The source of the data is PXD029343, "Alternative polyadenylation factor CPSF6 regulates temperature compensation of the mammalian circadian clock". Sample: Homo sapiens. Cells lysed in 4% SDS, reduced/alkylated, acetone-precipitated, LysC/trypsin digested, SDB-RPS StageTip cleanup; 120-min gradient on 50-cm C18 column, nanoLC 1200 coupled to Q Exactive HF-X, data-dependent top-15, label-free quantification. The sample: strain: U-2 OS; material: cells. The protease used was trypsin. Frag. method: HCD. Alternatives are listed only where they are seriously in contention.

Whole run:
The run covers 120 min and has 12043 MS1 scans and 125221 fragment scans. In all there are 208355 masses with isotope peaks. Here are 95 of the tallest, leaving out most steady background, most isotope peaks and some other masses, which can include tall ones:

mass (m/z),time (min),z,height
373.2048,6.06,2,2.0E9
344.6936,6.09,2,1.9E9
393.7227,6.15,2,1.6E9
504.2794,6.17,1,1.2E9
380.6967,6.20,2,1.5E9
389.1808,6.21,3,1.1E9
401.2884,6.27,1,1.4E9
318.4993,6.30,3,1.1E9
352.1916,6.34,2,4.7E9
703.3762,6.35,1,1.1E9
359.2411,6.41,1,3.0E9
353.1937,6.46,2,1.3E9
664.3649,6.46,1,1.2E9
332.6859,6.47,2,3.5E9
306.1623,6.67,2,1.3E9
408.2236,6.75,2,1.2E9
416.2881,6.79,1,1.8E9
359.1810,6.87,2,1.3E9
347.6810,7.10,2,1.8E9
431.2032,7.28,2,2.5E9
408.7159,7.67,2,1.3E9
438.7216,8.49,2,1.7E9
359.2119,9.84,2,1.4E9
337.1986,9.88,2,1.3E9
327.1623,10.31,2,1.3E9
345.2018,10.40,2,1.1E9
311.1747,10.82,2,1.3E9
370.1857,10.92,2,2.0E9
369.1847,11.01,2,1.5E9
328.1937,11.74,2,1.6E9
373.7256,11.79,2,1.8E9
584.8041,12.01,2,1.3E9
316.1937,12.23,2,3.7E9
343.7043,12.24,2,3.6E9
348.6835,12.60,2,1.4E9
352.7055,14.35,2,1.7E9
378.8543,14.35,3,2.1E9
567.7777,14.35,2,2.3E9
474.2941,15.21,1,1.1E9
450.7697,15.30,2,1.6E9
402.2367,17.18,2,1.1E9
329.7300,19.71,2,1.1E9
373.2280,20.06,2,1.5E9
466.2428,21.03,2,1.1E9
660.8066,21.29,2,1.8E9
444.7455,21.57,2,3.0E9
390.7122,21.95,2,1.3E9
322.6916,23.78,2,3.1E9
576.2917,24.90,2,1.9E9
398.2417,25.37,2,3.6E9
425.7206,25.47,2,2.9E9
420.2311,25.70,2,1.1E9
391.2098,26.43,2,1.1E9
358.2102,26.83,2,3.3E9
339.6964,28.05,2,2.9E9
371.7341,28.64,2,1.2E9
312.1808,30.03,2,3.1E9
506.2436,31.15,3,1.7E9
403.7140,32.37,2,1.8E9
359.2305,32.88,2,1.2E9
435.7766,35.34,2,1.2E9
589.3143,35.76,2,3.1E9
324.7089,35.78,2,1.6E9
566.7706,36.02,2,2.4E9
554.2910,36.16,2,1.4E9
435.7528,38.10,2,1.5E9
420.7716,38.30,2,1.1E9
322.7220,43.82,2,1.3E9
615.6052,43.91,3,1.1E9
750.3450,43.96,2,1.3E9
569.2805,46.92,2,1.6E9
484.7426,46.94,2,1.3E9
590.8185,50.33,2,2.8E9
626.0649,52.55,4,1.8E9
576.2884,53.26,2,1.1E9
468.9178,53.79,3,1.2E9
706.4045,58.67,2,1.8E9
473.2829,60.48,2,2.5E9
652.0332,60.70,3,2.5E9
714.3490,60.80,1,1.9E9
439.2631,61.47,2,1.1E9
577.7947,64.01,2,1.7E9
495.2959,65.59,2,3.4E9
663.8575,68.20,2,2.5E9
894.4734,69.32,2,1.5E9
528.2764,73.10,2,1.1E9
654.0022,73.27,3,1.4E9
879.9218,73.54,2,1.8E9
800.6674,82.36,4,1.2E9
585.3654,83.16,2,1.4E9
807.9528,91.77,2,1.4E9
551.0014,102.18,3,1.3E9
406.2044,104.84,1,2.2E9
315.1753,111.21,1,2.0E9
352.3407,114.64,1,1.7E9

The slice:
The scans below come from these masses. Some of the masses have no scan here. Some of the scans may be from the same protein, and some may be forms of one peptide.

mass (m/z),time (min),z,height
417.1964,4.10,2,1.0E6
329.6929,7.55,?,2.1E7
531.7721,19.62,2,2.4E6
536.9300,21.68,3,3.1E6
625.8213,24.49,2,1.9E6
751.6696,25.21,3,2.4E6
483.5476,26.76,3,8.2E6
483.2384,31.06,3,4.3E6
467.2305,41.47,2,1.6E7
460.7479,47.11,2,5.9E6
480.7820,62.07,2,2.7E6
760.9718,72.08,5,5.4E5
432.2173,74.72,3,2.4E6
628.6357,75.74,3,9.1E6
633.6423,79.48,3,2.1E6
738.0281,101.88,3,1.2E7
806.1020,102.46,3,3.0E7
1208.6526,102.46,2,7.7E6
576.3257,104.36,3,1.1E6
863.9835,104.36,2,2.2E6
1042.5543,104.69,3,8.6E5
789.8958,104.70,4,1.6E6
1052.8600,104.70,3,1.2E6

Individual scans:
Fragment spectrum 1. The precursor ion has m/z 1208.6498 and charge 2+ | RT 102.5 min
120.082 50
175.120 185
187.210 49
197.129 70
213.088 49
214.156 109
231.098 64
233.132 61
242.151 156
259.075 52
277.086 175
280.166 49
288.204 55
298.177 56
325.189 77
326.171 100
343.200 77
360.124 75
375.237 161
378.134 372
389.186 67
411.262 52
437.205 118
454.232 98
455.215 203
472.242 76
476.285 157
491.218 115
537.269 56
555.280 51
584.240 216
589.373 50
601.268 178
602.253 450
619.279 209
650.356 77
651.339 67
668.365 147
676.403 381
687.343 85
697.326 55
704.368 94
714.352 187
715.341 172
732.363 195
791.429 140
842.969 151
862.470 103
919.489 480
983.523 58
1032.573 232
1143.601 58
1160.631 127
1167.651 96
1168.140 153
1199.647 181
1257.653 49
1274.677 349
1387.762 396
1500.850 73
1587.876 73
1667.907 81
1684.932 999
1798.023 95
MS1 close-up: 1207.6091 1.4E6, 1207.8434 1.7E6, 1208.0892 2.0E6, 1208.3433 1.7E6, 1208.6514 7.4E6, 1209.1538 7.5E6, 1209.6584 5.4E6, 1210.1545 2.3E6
Annotation: 175.120: y1 +R; 288.204: y2 +L; 375.237: y3 +S; 476.285: y4 +T; 589.373: y5 +L; 676.403: y6 +S; 791.429: y7 +D; 862.470: y8 +A; 919.489: y9 +G; 1032.573: y10 +L; 1160.631: y11 +Q; 1274.677: y12 +N; 1387.762: y13 +L; 1500.850: y14 +I; 1587.876: y15 +S; 1684.932: y16 +P; 842.969: y16++; 1798.023: y17 +L; 242.151: b2 +QL; 343.200: b3 +T; 472.242: b4 +E; 619.279: b5 +M(ox); 732.363: b6 +L; 1143.601: y11-NH3; 1257.653: y12-NH3; 1667.907: y16-NH3; 325.189: b3-H2O; 326.171: b3-NH3; 454.232: b4-H2O; 455.215: b4-NH3; 555.280: b5-CH4SO; 601.268: b5-H2O; 602.253: b5-NH3; 668.365: b6-CH4SO; 714.352: b6-H2O; 715.341: b6-NH3; 214.156: a2; 704.368: a6; 1199.647: parent-H2O++; 213.088: internal TE-H2O; 231.098: internal TE; 259.075: internal EM(ox)-H2O; 277.086: internal EM(ox); 280.166: internal LPS-H2O; 298.177: internal LPS; 360.124: internal TEM(ox)-H2O; 378.134: internal TEM(ox); 411.262: internal LPSI; 491.218: internal LTEM(ox)
Plausible peptides:
#1 QLTEM(ox)LPSILNQLGADSLTSLR | confident, 99%
Protein: Transcription factor BTF3 (BTF3, P20290)

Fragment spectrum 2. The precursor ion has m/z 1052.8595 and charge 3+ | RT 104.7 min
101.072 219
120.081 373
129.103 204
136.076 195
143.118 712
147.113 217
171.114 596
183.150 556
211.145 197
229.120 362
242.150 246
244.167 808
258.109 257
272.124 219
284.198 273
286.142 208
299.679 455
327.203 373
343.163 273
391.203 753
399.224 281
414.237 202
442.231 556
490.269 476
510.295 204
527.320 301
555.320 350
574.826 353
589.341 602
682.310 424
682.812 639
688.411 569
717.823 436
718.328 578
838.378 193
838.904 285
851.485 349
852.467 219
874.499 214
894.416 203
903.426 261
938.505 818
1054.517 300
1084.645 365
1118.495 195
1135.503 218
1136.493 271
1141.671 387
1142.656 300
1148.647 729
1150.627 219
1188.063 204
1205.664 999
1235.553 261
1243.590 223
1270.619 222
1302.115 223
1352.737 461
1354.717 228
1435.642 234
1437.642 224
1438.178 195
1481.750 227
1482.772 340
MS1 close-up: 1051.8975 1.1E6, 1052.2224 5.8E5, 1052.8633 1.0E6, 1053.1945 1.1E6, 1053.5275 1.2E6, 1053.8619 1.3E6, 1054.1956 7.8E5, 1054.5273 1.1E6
Annotation: 147.113: y1 +K; 244.167: y2 +P; 391.203: y3 +M(ox); 490.269: y4 +V; 589.341: y5 +V; 688.411: y6 +V; 851.485: y7 +Y; 938.505: y8 +S; 1148.647: y10 +PI; 574.826: y10++; 1205.664: y11 +G; 1352.737: y12 +F; 171.114: b2 +GL; 284.198: b3 +I; 399.224: b4 +D; 555.320: b6 +GV; 1135.503: b11; 129.103: y1-H2O; 327.203: y3-CH4SO; 1084.645: y10-CH4SO; 1141.671: y11-CH4SO; 1243.590: y22-NH3++; 143.118: a2; 527.320: a6; 183.150: internal PI-CO; 211.145: internal PI; 229.120: internal ID; 242.150: internal LQ; 258.109: internal QE; 272.124: internal DGV; 286.142: internal IDG; 442.231: internal EALQ; 101.072: imm Q; 120.081: imm F; 136.076: imm Y
Plausible peptides:
#1 GLIDGVVEADLVEALQEFGPISYVVVM(ox)PK plus an iron(III) ion in place of three protons (+52.911 Da), site not determined | probable, 90%
Protein: Heterogeneous nuclear ribonucleoprotein L (HNRNPL, P14866)

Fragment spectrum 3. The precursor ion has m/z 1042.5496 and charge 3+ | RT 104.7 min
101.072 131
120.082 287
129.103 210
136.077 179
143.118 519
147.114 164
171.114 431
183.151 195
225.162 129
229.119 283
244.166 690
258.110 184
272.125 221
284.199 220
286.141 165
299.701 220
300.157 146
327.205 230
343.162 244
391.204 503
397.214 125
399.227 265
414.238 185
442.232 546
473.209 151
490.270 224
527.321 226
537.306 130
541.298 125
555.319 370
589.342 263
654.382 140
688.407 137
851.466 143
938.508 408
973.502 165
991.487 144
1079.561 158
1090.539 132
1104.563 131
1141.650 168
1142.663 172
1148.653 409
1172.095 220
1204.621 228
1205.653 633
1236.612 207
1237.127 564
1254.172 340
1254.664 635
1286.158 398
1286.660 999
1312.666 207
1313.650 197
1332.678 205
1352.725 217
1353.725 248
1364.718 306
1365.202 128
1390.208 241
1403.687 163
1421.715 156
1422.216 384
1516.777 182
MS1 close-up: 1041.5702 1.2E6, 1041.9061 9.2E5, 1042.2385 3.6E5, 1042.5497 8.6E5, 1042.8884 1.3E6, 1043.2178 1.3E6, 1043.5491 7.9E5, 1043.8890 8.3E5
Annotation: none
Plausible peptides: not identified

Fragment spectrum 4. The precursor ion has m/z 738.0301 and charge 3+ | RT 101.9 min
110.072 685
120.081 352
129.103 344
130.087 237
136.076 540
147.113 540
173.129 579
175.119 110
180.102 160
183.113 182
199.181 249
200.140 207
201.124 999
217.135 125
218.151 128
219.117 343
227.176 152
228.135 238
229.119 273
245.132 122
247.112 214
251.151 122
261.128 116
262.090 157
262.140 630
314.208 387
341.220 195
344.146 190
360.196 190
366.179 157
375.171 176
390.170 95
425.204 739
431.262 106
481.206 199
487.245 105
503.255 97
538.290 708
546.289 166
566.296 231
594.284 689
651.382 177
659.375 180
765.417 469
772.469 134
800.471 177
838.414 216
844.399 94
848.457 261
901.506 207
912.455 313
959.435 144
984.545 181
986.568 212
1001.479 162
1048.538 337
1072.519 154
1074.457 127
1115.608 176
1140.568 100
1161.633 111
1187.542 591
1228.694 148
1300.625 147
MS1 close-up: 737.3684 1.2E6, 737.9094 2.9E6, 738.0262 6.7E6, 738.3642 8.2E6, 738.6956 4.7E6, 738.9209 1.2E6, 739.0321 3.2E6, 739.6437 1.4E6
Annotation: 147.113: y1 +K; 262.140: y2 +D; 425.204: y3 +Y; 538.290: y4 +L; 651.382: y5 +I; 765.417: y6 +N; 912.455: y7 +M(ox); 1140.568: y9 +DL; 229.119: b2 +LD; 344.146: b3 +D; 594.284: b5 +IH; 838.414: b7 +PF; 1001.479: b8 +Y; 1072.519: b9 +A; 1187.542: b10 +D; 1300.625: b11 +L; 129.103: y1-H2O; 130.087: y1-NH3; 848.457: y7-CH4SO; 201.124: a2; 566.296: a5; 199.181: internal IL-CO; 200.140: internal NI-CO; 227.176: internal IL; 228.135: internal NI; 251.151: internal IH; 261.128: internal LM(ox); 341.220: internal NIL; 366.179: internal DIH; 375.171: internal LM(ox)N; 481.206: internal DDIH; 110.072: imm H; 120.081: imm F; 136.076: imm Y
Plausible peptides:
#1 LDDIHPFYADLM(ox)NILYDK | confident, 99%
Protein: GTP-binding protein 4 (GTPBP4, Q9BZE4)

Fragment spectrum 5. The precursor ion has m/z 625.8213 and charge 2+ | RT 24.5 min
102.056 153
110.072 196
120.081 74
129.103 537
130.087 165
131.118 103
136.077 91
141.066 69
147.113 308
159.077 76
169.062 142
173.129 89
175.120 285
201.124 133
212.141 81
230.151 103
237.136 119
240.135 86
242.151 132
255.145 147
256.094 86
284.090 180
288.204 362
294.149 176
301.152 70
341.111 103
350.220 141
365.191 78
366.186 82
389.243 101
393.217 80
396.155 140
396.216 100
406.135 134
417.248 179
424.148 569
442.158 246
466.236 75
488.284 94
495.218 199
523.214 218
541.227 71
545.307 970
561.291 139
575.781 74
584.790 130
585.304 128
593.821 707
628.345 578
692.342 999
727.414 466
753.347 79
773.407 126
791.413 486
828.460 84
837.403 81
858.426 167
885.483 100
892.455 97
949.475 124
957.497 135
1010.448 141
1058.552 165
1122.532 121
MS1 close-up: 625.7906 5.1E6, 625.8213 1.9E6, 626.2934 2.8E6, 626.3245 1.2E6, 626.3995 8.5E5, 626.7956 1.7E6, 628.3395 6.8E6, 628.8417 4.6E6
Annotation: 147.113: y1 +K; 294.149: y2 +M(ox); 393.217: y3 +V; 837.403: y7; 1122.532: y10 +GDL; 301.152: b3 +KGD; 365.191: b7++; 858.426: b8 +E; 957.497: b9 +V; 129.103: y1-H2O; 130.087: y1-NH3; 230.151: y2-CH4SO; 773.407: y7-CH4SO; 593.821: parent-CH4SO++; 102.056: imm E
Plausible peptides:
#1 KGDLSVEEVM(ox)K | probable, 90%
Protein: Uncharacterized protein KIAA1143 (KIAA1143, Q96AT1)

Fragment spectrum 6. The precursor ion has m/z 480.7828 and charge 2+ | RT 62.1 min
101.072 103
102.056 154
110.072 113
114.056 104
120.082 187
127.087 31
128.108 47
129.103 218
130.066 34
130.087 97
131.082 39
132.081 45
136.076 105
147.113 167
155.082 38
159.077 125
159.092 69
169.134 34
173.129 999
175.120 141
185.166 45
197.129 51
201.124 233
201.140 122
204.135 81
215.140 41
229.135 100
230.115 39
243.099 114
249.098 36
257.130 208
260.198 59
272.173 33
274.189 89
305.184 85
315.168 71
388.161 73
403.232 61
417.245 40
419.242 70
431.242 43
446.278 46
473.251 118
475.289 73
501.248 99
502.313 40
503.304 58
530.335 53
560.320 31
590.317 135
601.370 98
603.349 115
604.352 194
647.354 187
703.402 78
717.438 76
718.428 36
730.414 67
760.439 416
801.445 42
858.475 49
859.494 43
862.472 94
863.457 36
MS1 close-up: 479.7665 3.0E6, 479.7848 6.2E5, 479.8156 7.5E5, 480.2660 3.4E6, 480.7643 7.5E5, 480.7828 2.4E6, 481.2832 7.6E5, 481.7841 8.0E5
Annotation: 147.113: y1 +K; 260.198: y2 +I; 446.278: y3 +W; 560.320: y4 +N; 647.354: y5 +S; 760.439: y6 +I; 201.124: b2 +TV; 129.103: y1-H2O; 130.087: y1-NH3; 173.129: a2; 315.168: internal ISN; 388.161: internal SNW; 501.248: internal ISNW; 159.092: imm W
Plausible peptides:
#1 TVISNWIK | confident, 99%
Protein: Crooked neck-like protein 1 (CRNKL1, Q9BZJ0)

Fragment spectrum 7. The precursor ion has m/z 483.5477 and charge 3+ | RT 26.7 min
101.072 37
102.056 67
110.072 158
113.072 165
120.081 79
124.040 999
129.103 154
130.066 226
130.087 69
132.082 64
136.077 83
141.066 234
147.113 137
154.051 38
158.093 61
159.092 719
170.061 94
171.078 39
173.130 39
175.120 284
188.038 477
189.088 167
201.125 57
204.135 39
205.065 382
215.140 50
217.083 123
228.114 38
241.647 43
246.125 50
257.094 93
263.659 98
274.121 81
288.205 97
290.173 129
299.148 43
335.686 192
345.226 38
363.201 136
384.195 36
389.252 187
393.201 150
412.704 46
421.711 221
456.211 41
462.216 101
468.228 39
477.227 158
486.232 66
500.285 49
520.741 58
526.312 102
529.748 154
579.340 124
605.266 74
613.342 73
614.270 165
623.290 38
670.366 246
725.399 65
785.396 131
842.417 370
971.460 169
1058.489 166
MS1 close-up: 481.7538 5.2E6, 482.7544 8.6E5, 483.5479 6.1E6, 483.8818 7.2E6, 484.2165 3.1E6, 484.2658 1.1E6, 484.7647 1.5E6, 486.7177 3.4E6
Annotation: none
Plausible peptides: no peptide assigned

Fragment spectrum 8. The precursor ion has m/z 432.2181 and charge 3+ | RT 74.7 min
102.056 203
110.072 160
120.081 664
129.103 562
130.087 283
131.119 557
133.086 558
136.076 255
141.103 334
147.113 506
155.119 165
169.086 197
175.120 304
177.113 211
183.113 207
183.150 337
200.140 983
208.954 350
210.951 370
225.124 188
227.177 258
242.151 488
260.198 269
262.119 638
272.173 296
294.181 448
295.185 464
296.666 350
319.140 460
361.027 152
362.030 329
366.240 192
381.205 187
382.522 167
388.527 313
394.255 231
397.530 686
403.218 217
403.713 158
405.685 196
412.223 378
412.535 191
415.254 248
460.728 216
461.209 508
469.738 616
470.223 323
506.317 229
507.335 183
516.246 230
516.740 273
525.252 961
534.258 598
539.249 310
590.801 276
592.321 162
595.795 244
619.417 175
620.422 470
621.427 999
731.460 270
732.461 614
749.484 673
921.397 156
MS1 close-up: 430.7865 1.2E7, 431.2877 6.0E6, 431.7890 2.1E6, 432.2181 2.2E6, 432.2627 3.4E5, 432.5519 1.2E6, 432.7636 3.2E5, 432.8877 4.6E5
Annotation: 147.113: y1 +K; 294.181: y2 +F; 405.685: y7++; 534.258: y10++ +ASV; 590.801: y11++ +L; 129.103: y1-H2O; 130.087: y1-NH3; 525.252: y10-H2O++; 200.140: a2; 120.081: imm F
Plausible peptides:
#1 NLASVDDGTQFK | probable, 90%
Protein: Zinc finger protein 57 (ZNF57, Q68EA5)

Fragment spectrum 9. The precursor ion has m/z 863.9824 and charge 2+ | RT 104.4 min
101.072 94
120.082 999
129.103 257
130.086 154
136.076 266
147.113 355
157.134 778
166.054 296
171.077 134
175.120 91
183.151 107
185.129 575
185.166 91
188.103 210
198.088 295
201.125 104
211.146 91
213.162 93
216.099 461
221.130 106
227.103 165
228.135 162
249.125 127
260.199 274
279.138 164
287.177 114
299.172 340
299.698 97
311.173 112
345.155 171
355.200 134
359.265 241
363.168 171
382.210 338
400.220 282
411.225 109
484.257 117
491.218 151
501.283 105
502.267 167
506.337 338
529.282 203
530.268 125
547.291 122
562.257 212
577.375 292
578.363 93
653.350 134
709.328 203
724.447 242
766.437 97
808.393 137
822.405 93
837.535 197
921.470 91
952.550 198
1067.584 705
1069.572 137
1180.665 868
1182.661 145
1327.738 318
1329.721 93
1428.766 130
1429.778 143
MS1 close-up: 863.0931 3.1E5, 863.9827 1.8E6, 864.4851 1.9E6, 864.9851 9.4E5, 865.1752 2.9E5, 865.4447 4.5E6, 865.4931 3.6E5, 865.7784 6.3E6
Annotation: 147.113: y1 +K; 260.199: y2 +I; 359.265: y3 +V; 506.337: y4 +F; 577.375: y5 +A; 724.447: y6 +F; 837.535: y7 +L; 952.550: y8 +D; 1067.584: y9 +D; 1180.665: y10 +I; 1327.738: y11 +F; 185.129: b2 +AL; 299.172: b3 +N; 400.220: b4 +T; 547.291: b5 +F; 129.103: y1-H2O; 130.086: y1-NH3; 382.210: b4-H2O; 529.282: b5-H2O; 530.268: b5-NH3; 157.134: a2; 185.166: internal VI-CO; 188.103: internal NT-CO; 198.088: internal NT-H2O; 213.162: internal VI; 216.099: internal NT; 221.130: internal TF-CO; 228.135: internal LN; 249.125: internal TF; 345.155: internal NTF-H2O; 363.168: internal NTF; 491.218: internal FIDD; 120.082: imm F
Plausible peptides:
#1 ALNTFIDDLFAFVIK | confident, 99%
Protein: Putative lipid scramblase CLPTM1 (CLPTM1, O96005)

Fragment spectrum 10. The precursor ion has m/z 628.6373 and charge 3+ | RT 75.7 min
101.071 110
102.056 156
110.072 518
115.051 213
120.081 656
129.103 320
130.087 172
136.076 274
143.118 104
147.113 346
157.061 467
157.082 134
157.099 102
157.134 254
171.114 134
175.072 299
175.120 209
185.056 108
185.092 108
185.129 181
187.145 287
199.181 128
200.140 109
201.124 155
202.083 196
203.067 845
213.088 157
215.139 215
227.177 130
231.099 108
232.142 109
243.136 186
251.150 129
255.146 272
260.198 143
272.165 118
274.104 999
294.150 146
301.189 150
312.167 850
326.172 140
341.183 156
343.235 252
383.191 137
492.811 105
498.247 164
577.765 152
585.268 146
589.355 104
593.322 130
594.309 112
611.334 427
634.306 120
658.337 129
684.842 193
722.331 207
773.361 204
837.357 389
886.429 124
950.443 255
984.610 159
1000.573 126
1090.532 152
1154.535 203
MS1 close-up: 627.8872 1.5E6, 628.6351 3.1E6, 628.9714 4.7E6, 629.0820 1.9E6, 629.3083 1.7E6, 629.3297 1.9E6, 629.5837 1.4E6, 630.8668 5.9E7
Annotation: 147.113: y1 +K; 294.150: y2 +M(ox); 585.268: y4 +YQ; 722.331: y5 +H; 837.357: y6 +N(deam); 950.443: y7 +L; 1154.535: y9 +GF; 577.765: y9++; 634.306: y10++ +L; 684.842: y11++ +T; 203.067: b2 +SD; 274.104: b3 +A; 129.103: y1-H2O; 130.087: y1-NH3; 658.337: y5-CH4SO; 773.361: y6-CH4SO; 1090.532: y9-CH4SO; 185.056: b2-H2O; 175.072: a2; 143.118: internal LG-CO; 157.134: internal AL-CO; 171.114: internal LG; 185.129: internal AL; 187.145: internal TL-CO; 213.088: internal ET-H2O; 215.139: internal TL; 231.099: internal ET; 243.136: internal LE; 101.071: imm Q; 102.056: imm E; 110.072: imm H; 120.081: imm F; 136.076: imm Y
Plausible peptides:
#1 SDALETLGFLN(deam)HYQM(ox)K | confident, 99%
Protein: Heterogeneous nuclear ribonucleoprotein L (HNRNPL, P14866)

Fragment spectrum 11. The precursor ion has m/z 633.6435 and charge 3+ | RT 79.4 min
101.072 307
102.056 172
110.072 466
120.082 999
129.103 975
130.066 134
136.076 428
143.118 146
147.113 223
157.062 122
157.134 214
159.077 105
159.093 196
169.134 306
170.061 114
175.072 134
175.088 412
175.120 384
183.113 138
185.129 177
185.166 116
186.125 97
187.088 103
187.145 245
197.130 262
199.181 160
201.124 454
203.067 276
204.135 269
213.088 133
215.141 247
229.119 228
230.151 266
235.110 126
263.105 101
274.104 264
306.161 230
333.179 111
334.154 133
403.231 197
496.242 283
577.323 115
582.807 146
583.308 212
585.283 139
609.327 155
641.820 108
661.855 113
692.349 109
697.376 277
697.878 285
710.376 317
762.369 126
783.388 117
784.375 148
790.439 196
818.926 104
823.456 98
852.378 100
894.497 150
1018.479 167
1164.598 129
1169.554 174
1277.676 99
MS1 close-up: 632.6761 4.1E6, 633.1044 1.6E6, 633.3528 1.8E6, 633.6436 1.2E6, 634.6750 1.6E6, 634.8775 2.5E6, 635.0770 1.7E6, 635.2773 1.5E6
Annotation: 147.113: y1 +K; 852.378: y6; 1169.554: y9 +GFL; 585.283: y9++; 641.820: y10++ +L; 692.349: y11++ +T; 203.067: b2 +SD; 274.104: b3 +A; 129.103: y1-H2O; 175.072: a2; 101.072: imm Q; 102.056: imm E; 110.072: imm H; 120.082: imm F; 136.076: imm Y
Plausible peptides:
#1 SDALETLGFLNHYQM(diox)K | possible, 40%
Protein: Heterogeneous nuclear ribonucleoprotein L (HNRNPL, P14866), if the peptide is right

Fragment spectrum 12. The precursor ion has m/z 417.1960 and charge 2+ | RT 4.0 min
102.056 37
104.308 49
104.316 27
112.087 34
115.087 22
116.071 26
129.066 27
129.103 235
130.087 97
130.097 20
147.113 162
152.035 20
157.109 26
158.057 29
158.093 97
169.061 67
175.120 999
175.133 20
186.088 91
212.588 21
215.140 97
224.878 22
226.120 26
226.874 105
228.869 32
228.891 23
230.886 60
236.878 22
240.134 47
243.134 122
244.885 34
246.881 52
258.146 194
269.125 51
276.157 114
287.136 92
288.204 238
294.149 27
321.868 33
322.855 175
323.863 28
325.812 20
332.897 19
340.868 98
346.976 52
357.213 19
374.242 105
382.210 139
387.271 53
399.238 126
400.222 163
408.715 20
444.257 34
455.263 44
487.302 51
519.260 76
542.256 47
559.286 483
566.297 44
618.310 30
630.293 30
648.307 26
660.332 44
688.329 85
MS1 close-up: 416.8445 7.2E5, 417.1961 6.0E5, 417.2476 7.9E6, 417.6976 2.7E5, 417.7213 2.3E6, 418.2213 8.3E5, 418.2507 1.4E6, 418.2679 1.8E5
Annotation: 147.113: y1 +K; 294.149: y2 +M(ox); 519.260: y4 +PQ; 648.307: y5 +E; 186.088: b2 +GQ; 129.103: y1-H2O; 130.087: y1-NH3; 455.263: y4-CH4SO; 630.293: y5-H2O; 169.061: b2-NH3; 158.093: a2; 287.136: a3; 102.056: imm E
Plausible peptides:
#1 GQEPQM(ox)K | probable, 90%
Protein: Transcription factor BTF3 (BTF3, P20290)

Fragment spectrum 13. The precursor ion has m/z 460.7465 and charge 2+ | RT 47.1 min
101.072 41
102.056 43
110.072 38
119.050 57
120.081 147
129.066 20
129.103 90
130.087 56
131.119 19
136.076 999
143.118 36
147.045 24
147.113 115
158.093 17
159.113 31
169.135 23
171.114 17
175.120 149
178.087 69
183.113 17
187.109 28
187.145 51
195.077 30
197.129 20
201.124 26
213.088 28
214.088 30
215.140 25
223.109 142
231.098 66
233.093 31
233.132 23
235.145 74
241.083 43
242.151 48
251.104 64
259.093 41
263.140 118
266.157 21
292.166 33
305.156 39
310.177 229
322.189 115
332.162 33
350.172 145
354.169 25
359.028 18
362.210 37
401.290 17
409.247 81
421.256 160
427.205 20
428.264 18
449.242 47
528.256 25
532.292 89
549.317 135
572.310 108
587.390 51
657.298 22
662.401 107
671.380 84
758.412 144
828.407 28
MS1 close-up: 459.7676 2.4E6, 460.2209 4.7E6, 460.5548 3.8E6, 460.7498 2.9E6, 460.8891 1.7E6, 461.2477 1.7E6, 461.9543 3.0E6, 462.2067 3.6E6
Annotation: 175.120: y1 +R; 322.189: y2 +F; 421.256: y3 +V; 549.317: y4 +Q; 662.401: y5 +L; 259.093: b2 +EE; 158.093: y1-NH3; 532.292: y4-NH3; 241.083: b2-H2O; 354.169: b3-H2O; 102.056: a1; 231.098: a2; 101.072: imm Q; 120.081: imm F
Plausible peptides:
#1 EELQVFR | confident, 99%
Protein: pre-mRNA 3' end processing protein WDR33 (WDR33, Q9C0J8)

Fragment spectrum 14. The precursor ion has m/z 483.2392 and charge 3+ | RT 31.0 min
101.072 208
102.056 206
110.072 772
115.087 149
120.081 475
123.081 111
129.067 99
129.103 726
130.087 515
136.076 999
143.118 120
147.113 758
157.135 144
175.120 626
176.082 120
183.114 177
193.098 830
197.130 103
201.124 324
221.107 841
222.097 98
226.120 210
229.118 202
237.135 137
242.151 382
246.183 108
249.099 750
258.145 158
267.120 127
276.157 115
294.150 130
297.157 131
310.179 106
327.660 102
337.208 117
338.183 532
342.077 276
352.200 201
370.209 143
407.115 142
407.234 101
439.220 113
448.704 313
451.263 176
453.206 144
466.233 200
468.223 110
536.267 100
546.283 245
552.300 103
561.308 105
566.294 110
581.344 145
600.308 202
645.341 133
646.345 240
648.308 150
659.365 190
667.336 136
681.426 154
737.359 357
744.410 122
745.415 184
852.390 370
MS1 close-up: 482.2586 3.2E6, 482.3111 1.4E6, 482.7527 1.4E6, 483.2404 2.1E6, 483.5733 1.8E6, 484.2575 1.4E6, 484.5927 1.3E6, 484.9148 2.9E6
Annotation: 147.113: y1 +K; 276.157: y2 +E; 439.220: y3 +Y; 552.300: y4 +I; 667.336: y5 +D; 600.308: y10++; 249.099: b2 +(pyro)-QH; 448.704: b8++; 129.103: y1-H2O; 130.087: y1-NH3; 258.145: y2-H2O; 221.107: a2; 297.157: internal PQA; 648.308: internal PQAHVD; 101.072: imm Q; 102.056: imm E; 110.072: imm H; 136.076: imm Y
Plausible peptides:
#1 (pyro)-QHPQAHVDIYEK | confident, 99%
Protein: a variant or close relative of NADPH:adrenodoxin oxidoreductase, mitochondrial (FDXR, P22570)

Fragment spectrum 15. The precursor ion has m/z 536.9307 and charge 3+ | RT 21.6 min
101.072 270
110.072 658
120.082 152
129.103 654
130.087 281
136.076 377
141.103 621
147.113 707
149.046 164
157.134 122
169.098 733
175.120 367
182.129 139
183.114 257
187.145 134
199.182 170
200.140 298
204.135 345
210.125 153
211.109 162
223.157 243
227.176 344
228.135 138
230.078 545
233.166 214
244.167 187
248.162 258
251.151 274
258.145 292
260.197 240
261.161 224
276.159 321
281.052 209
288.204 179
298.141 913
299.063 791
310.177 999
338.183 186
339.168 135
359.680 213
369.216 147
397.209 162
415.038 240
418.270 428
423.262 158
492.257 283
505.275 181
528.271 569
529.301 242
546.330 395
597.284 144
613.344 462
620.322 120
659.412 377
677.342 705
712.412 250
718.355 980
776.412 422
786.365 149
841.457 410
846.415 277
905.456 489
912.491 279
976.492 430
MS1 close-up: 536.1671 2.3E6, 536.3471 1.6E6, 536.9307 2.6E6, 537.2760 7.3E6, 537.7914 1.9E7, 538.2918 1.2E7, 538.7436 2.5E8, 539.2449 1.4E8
Annotation: none
Plausible peptides: no reliable match

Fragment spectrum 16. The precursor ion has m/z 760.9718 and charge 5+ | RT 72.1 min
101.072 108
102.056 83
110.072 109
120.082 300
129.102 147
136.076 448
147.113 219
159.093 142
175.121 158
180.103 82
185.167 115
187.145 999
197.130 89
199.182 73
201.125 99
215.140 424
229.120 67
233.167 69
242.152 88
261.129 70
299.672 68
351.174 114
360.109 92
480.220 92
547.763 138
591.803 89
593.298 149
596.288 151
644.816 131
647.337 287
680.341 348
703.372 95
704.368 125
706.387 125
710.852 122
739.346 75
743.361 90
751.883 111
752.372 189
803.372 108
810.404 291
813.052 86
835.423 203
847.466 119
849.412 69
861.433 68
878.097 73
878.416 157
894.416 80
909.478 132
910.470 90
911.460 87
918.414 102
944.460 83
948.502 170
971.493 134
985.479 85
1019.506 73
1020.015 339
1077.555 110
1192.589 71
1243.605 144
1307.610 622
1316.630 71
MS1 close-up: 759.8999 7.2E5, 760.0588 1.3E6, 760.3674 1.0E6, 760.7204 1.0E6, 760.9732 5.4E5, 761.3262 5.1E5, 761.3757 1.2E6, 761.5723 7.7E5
Annotation: 147.113: y1 +K; 647.337: y6; 810.404: y7 +Y; 909.478: y8 +V; 547.763: b10++; 596.288: b11++ +P; 644.816: b12++ +P; 1316.630: b25++; 878.097: b25+++; 129.102: y1-H2O; 1307.610: b25-H2O++; 101.072: imm Q; 102.056: imm E; 110.072: imm H; 136.076: imm Y
Plausible peptides:
#1 YGPQYGHPPPPPPPPEYGPHADSPVLM(ox)VYGLDQSK | possible, 60%
Protein: Heterogeneous nuclear ribonucleoprotein L (HNRNPL, P14866), if the peptide is right

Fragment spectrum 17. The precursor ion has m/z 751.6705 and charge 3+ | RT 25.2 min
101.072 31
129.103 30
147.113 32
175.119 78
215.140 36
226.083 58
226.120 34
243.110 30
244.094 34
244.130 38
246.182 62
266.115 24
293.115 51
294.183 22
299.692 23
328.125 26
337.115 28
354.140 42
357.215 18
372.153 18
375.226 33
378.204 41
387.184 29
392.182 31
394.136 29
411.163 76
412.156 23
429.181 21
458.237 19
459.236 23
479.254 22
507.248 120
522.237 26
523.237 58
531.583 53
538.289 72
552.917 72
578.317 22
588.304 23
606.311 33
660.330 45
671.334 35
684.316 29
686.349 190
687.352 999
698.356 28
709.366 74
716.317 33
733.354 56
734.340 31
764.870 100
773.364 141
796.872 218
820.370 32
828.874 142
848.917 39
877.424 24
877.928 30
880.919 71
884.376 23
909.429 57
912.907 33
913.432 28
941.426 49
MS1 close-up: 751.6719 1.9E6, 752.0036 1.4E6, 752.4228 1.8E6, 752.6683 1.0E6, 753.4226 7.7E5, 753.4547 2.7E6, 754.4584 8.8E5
Annotation: 175.119: y1 +R; 773.364: y6; 387.184: y6++; 716.317: y12++; 828.874: y14++ +PQ; 912.907: y16++ +PA; 941.426: y17++ +G; 244.094: b2 +EN; 372.153: b3 +Q; 429.181: b4 +G; 709.366: y6-CH4SO; 684.316: y12-CH4SO++; 796.872: y14-CH4SO++; 820.370: y14-NH3++; 880.919: y16-CH4SO++; 909.429: y17-CH4SO++; 226.083: b2-H2O; 354.140: b3-H2O; 411.163: b4-H2O; 101.072: imm Q
Plausible peptides:
#1 ENQGPAPQGMIM(diox)GHPPQEM(ox)R | unlikely, 25%
#2 ENQGPAPQGM(diox)IMGHPPQEM(ox)R | unlikely, 15%
Positional isomers that this scan does not fully resolve.
Protein: pre-mRNA 3' end processing protein WDR33 (WDR33, Q9C0J8), if the peptide is right

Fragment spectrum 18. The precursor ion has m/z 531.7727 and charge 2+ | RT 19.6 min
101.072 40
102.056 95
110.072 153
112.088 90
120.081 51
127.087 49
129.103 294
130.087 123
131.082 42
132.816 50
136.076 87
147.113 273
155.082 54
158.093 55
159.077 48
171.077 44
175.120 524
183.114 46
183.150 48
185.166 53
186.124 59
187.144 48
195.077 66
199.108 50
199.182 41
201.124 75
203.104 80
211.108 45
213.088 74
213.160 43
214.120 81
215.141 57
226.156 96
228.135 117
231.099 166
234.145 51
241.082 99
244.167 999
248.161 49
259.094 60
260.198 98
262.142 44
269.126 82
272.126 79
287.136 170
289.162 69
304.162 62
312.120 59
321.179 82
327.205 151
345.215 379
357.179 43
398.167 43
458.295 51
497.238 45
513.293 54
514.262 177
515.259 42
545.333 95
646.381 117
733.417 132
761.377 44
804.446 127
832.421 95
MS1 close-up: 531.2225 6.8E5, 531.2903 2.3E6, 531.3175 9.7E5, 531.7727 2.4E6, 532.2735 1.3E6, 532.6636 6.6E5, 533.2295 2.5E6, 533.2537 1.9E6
Annotation: 147.113: y1 +K; 248.161: y2 +T; 345.215: y3 +P; 458.295: y4 +L; 545.333: y5 +S; 646.381: y6 +T; 733.417: y7 +S; 804.446: y8 +A; 259.094: b2 +EE; 129.103: y1-H2O; 130.087: y1-NH3; 327.205: y3-H2O; 241.082: b2-H2O; 312.120: b3-H2O; 102.056: a1; 231.099: a2
Plausible peptides:
#1 EEASTSLPTK | confident, 99%
Protein: Putative lipid scramblase CLPTM1 (CLPTM1, O96005)

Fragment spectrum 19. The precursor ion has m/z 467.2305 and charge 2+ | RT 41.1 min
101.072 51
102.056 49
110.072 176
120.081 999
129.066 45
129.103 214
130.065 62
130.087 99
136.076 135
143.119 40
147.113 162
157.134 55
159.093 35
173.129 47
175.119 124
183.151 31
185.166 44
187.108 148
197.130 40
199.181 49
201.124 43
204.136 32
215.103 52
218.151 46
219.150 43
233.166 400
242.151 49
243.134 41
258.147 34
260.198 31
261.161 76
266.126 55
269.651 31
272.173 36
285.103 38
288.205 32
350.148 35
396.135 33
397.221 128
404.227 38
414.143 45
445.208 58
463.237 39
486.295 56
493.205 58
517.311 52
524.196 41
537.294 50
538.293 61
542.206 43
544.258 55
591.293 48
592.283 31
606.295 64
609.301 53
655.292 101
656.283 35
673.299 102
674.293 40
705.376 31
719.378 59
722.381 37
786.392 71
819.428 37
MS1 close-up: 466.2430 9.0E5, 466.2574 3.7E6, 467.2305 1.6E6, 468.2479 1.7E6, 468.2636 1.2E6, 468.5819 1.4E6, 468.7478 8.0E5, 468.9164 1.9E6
Annotation: 397.221: y3 +HQL; 544.258: y4 +M(ox); 673.299: y5 +E; 786.392: y6 +L; 261.161: b2 +FL; 674.293: b5 +EM(ox)H; 242.151: y2-H2O; 243.134: y2-NH3; 609.301: y5-CH4SO; 655.292: y5-H2O; 656.283: b5-H2O; 233.166: a2; 266.126: internal HQ; 285.103: internal M(ox)H; 396.135: internal EM(ox)H-H2O; 414.143: internal EM(ox)H; 542.206: internal EM(ox)HQ; 101.072: imm Q; 102.056: imm E; 110.072: imm H; 120.081: imm F
Plausible peptides:
#1 FLEM(ox)HQL | confident, 99%
Protein: Phosphoserine aminotransferase (PSAT1, Q9Y617)

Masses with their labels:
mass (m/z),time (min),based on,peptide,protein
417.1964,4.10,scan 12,GQEPQM(ox)K,BTF3
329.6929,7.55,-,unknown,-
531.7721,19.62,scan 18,EEASTSLPTK,CLPTM1
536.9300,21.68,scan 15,unknown,-
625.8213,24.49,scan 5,KGDLSVEEVM(ox)K,KIAA1143
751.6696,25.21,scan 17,ENQGPAPQGMIM(diox)GHPPQEM(ox)R (only a guess),"WDR33, if the peptide is right"
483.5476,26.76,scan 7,unknown,-
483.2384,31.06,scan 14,(pyro)-QHPQAHVDIYEK,a variant or close relative of FDXR
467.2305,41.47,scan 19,FLEM(ox)HQL,PSAT1
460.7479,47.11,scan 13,EELQVFR,WDR33
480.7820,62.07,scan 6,TVISNWIK,CRNKL1
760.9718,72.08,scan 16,YGPQYGHPPPPPPPPEYGPHADSPVLM(ox)VYGLDQSK (uncertain),"HNRNPL, if the peptide is right"
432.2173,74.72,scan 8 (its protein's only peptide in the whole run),NLASVDDGTQFK,ZNF57 (rests on one peptide)
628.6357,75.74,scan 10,SDALETLGFLN(deam)HYQM(ox)K,HNRNPL
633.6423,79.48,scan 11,SDALETLGFLNHYQM(diox)K (only a guess),"HNRNPL, if the peptide is right"
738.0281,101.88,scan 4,LDDIHPFYADLM(ox)NILYDK,GTPBP4
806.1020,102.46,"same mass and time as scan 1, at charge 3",QLTEM(ox)LPSILNQLGADSLTSLR,BTF3
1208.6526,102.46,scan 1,QLTEM(ox)LPSILNQLGADSLTSLR,BTF3
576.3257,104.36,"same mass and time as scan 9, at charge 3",ALNTFIDDLFAFVIK,CLPTM1
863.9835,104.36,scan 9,ALNTFIDDLFAFVIK,CLPTM1
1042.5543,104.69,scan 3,unknown,-
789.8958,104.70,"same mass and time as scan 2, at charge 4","GLIDGVVEADLVEALQEFGPISYVVVM(ox)PK and an iron(III) ion in place of three protons (+52.911 Da), position not fixed by the fragments",HNRNPL
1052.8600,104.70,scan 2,GLIDGVVEADLVEALQEFGPISYVVVM(ox)PK with an iron(III) ion in place of three protons (+52.911 Da); the site is not settled,HNRNPL

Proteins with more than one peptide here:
- Scans 1 and 12: 2 peptides of Transcription factor BTF3 (BTF3, P20290). These scans cover residues 40-46 and 142-163 of its 206 residues.
- Scans 2 and 10: 2 peptides of Heterogeneous nuclear ribonucleoprotein L (HNRNPL, P14866). These scans cover residues 108-136 and 553-568 of its 589 residues. Scans 11 and 16 may belong here too.
- Scans 9 and 18: 2 peptides of Putative lipid scramblase CLPTM1 (CLPTM1, O96005). These scans cover residues 548-562 and 635-644 of its 669 residues.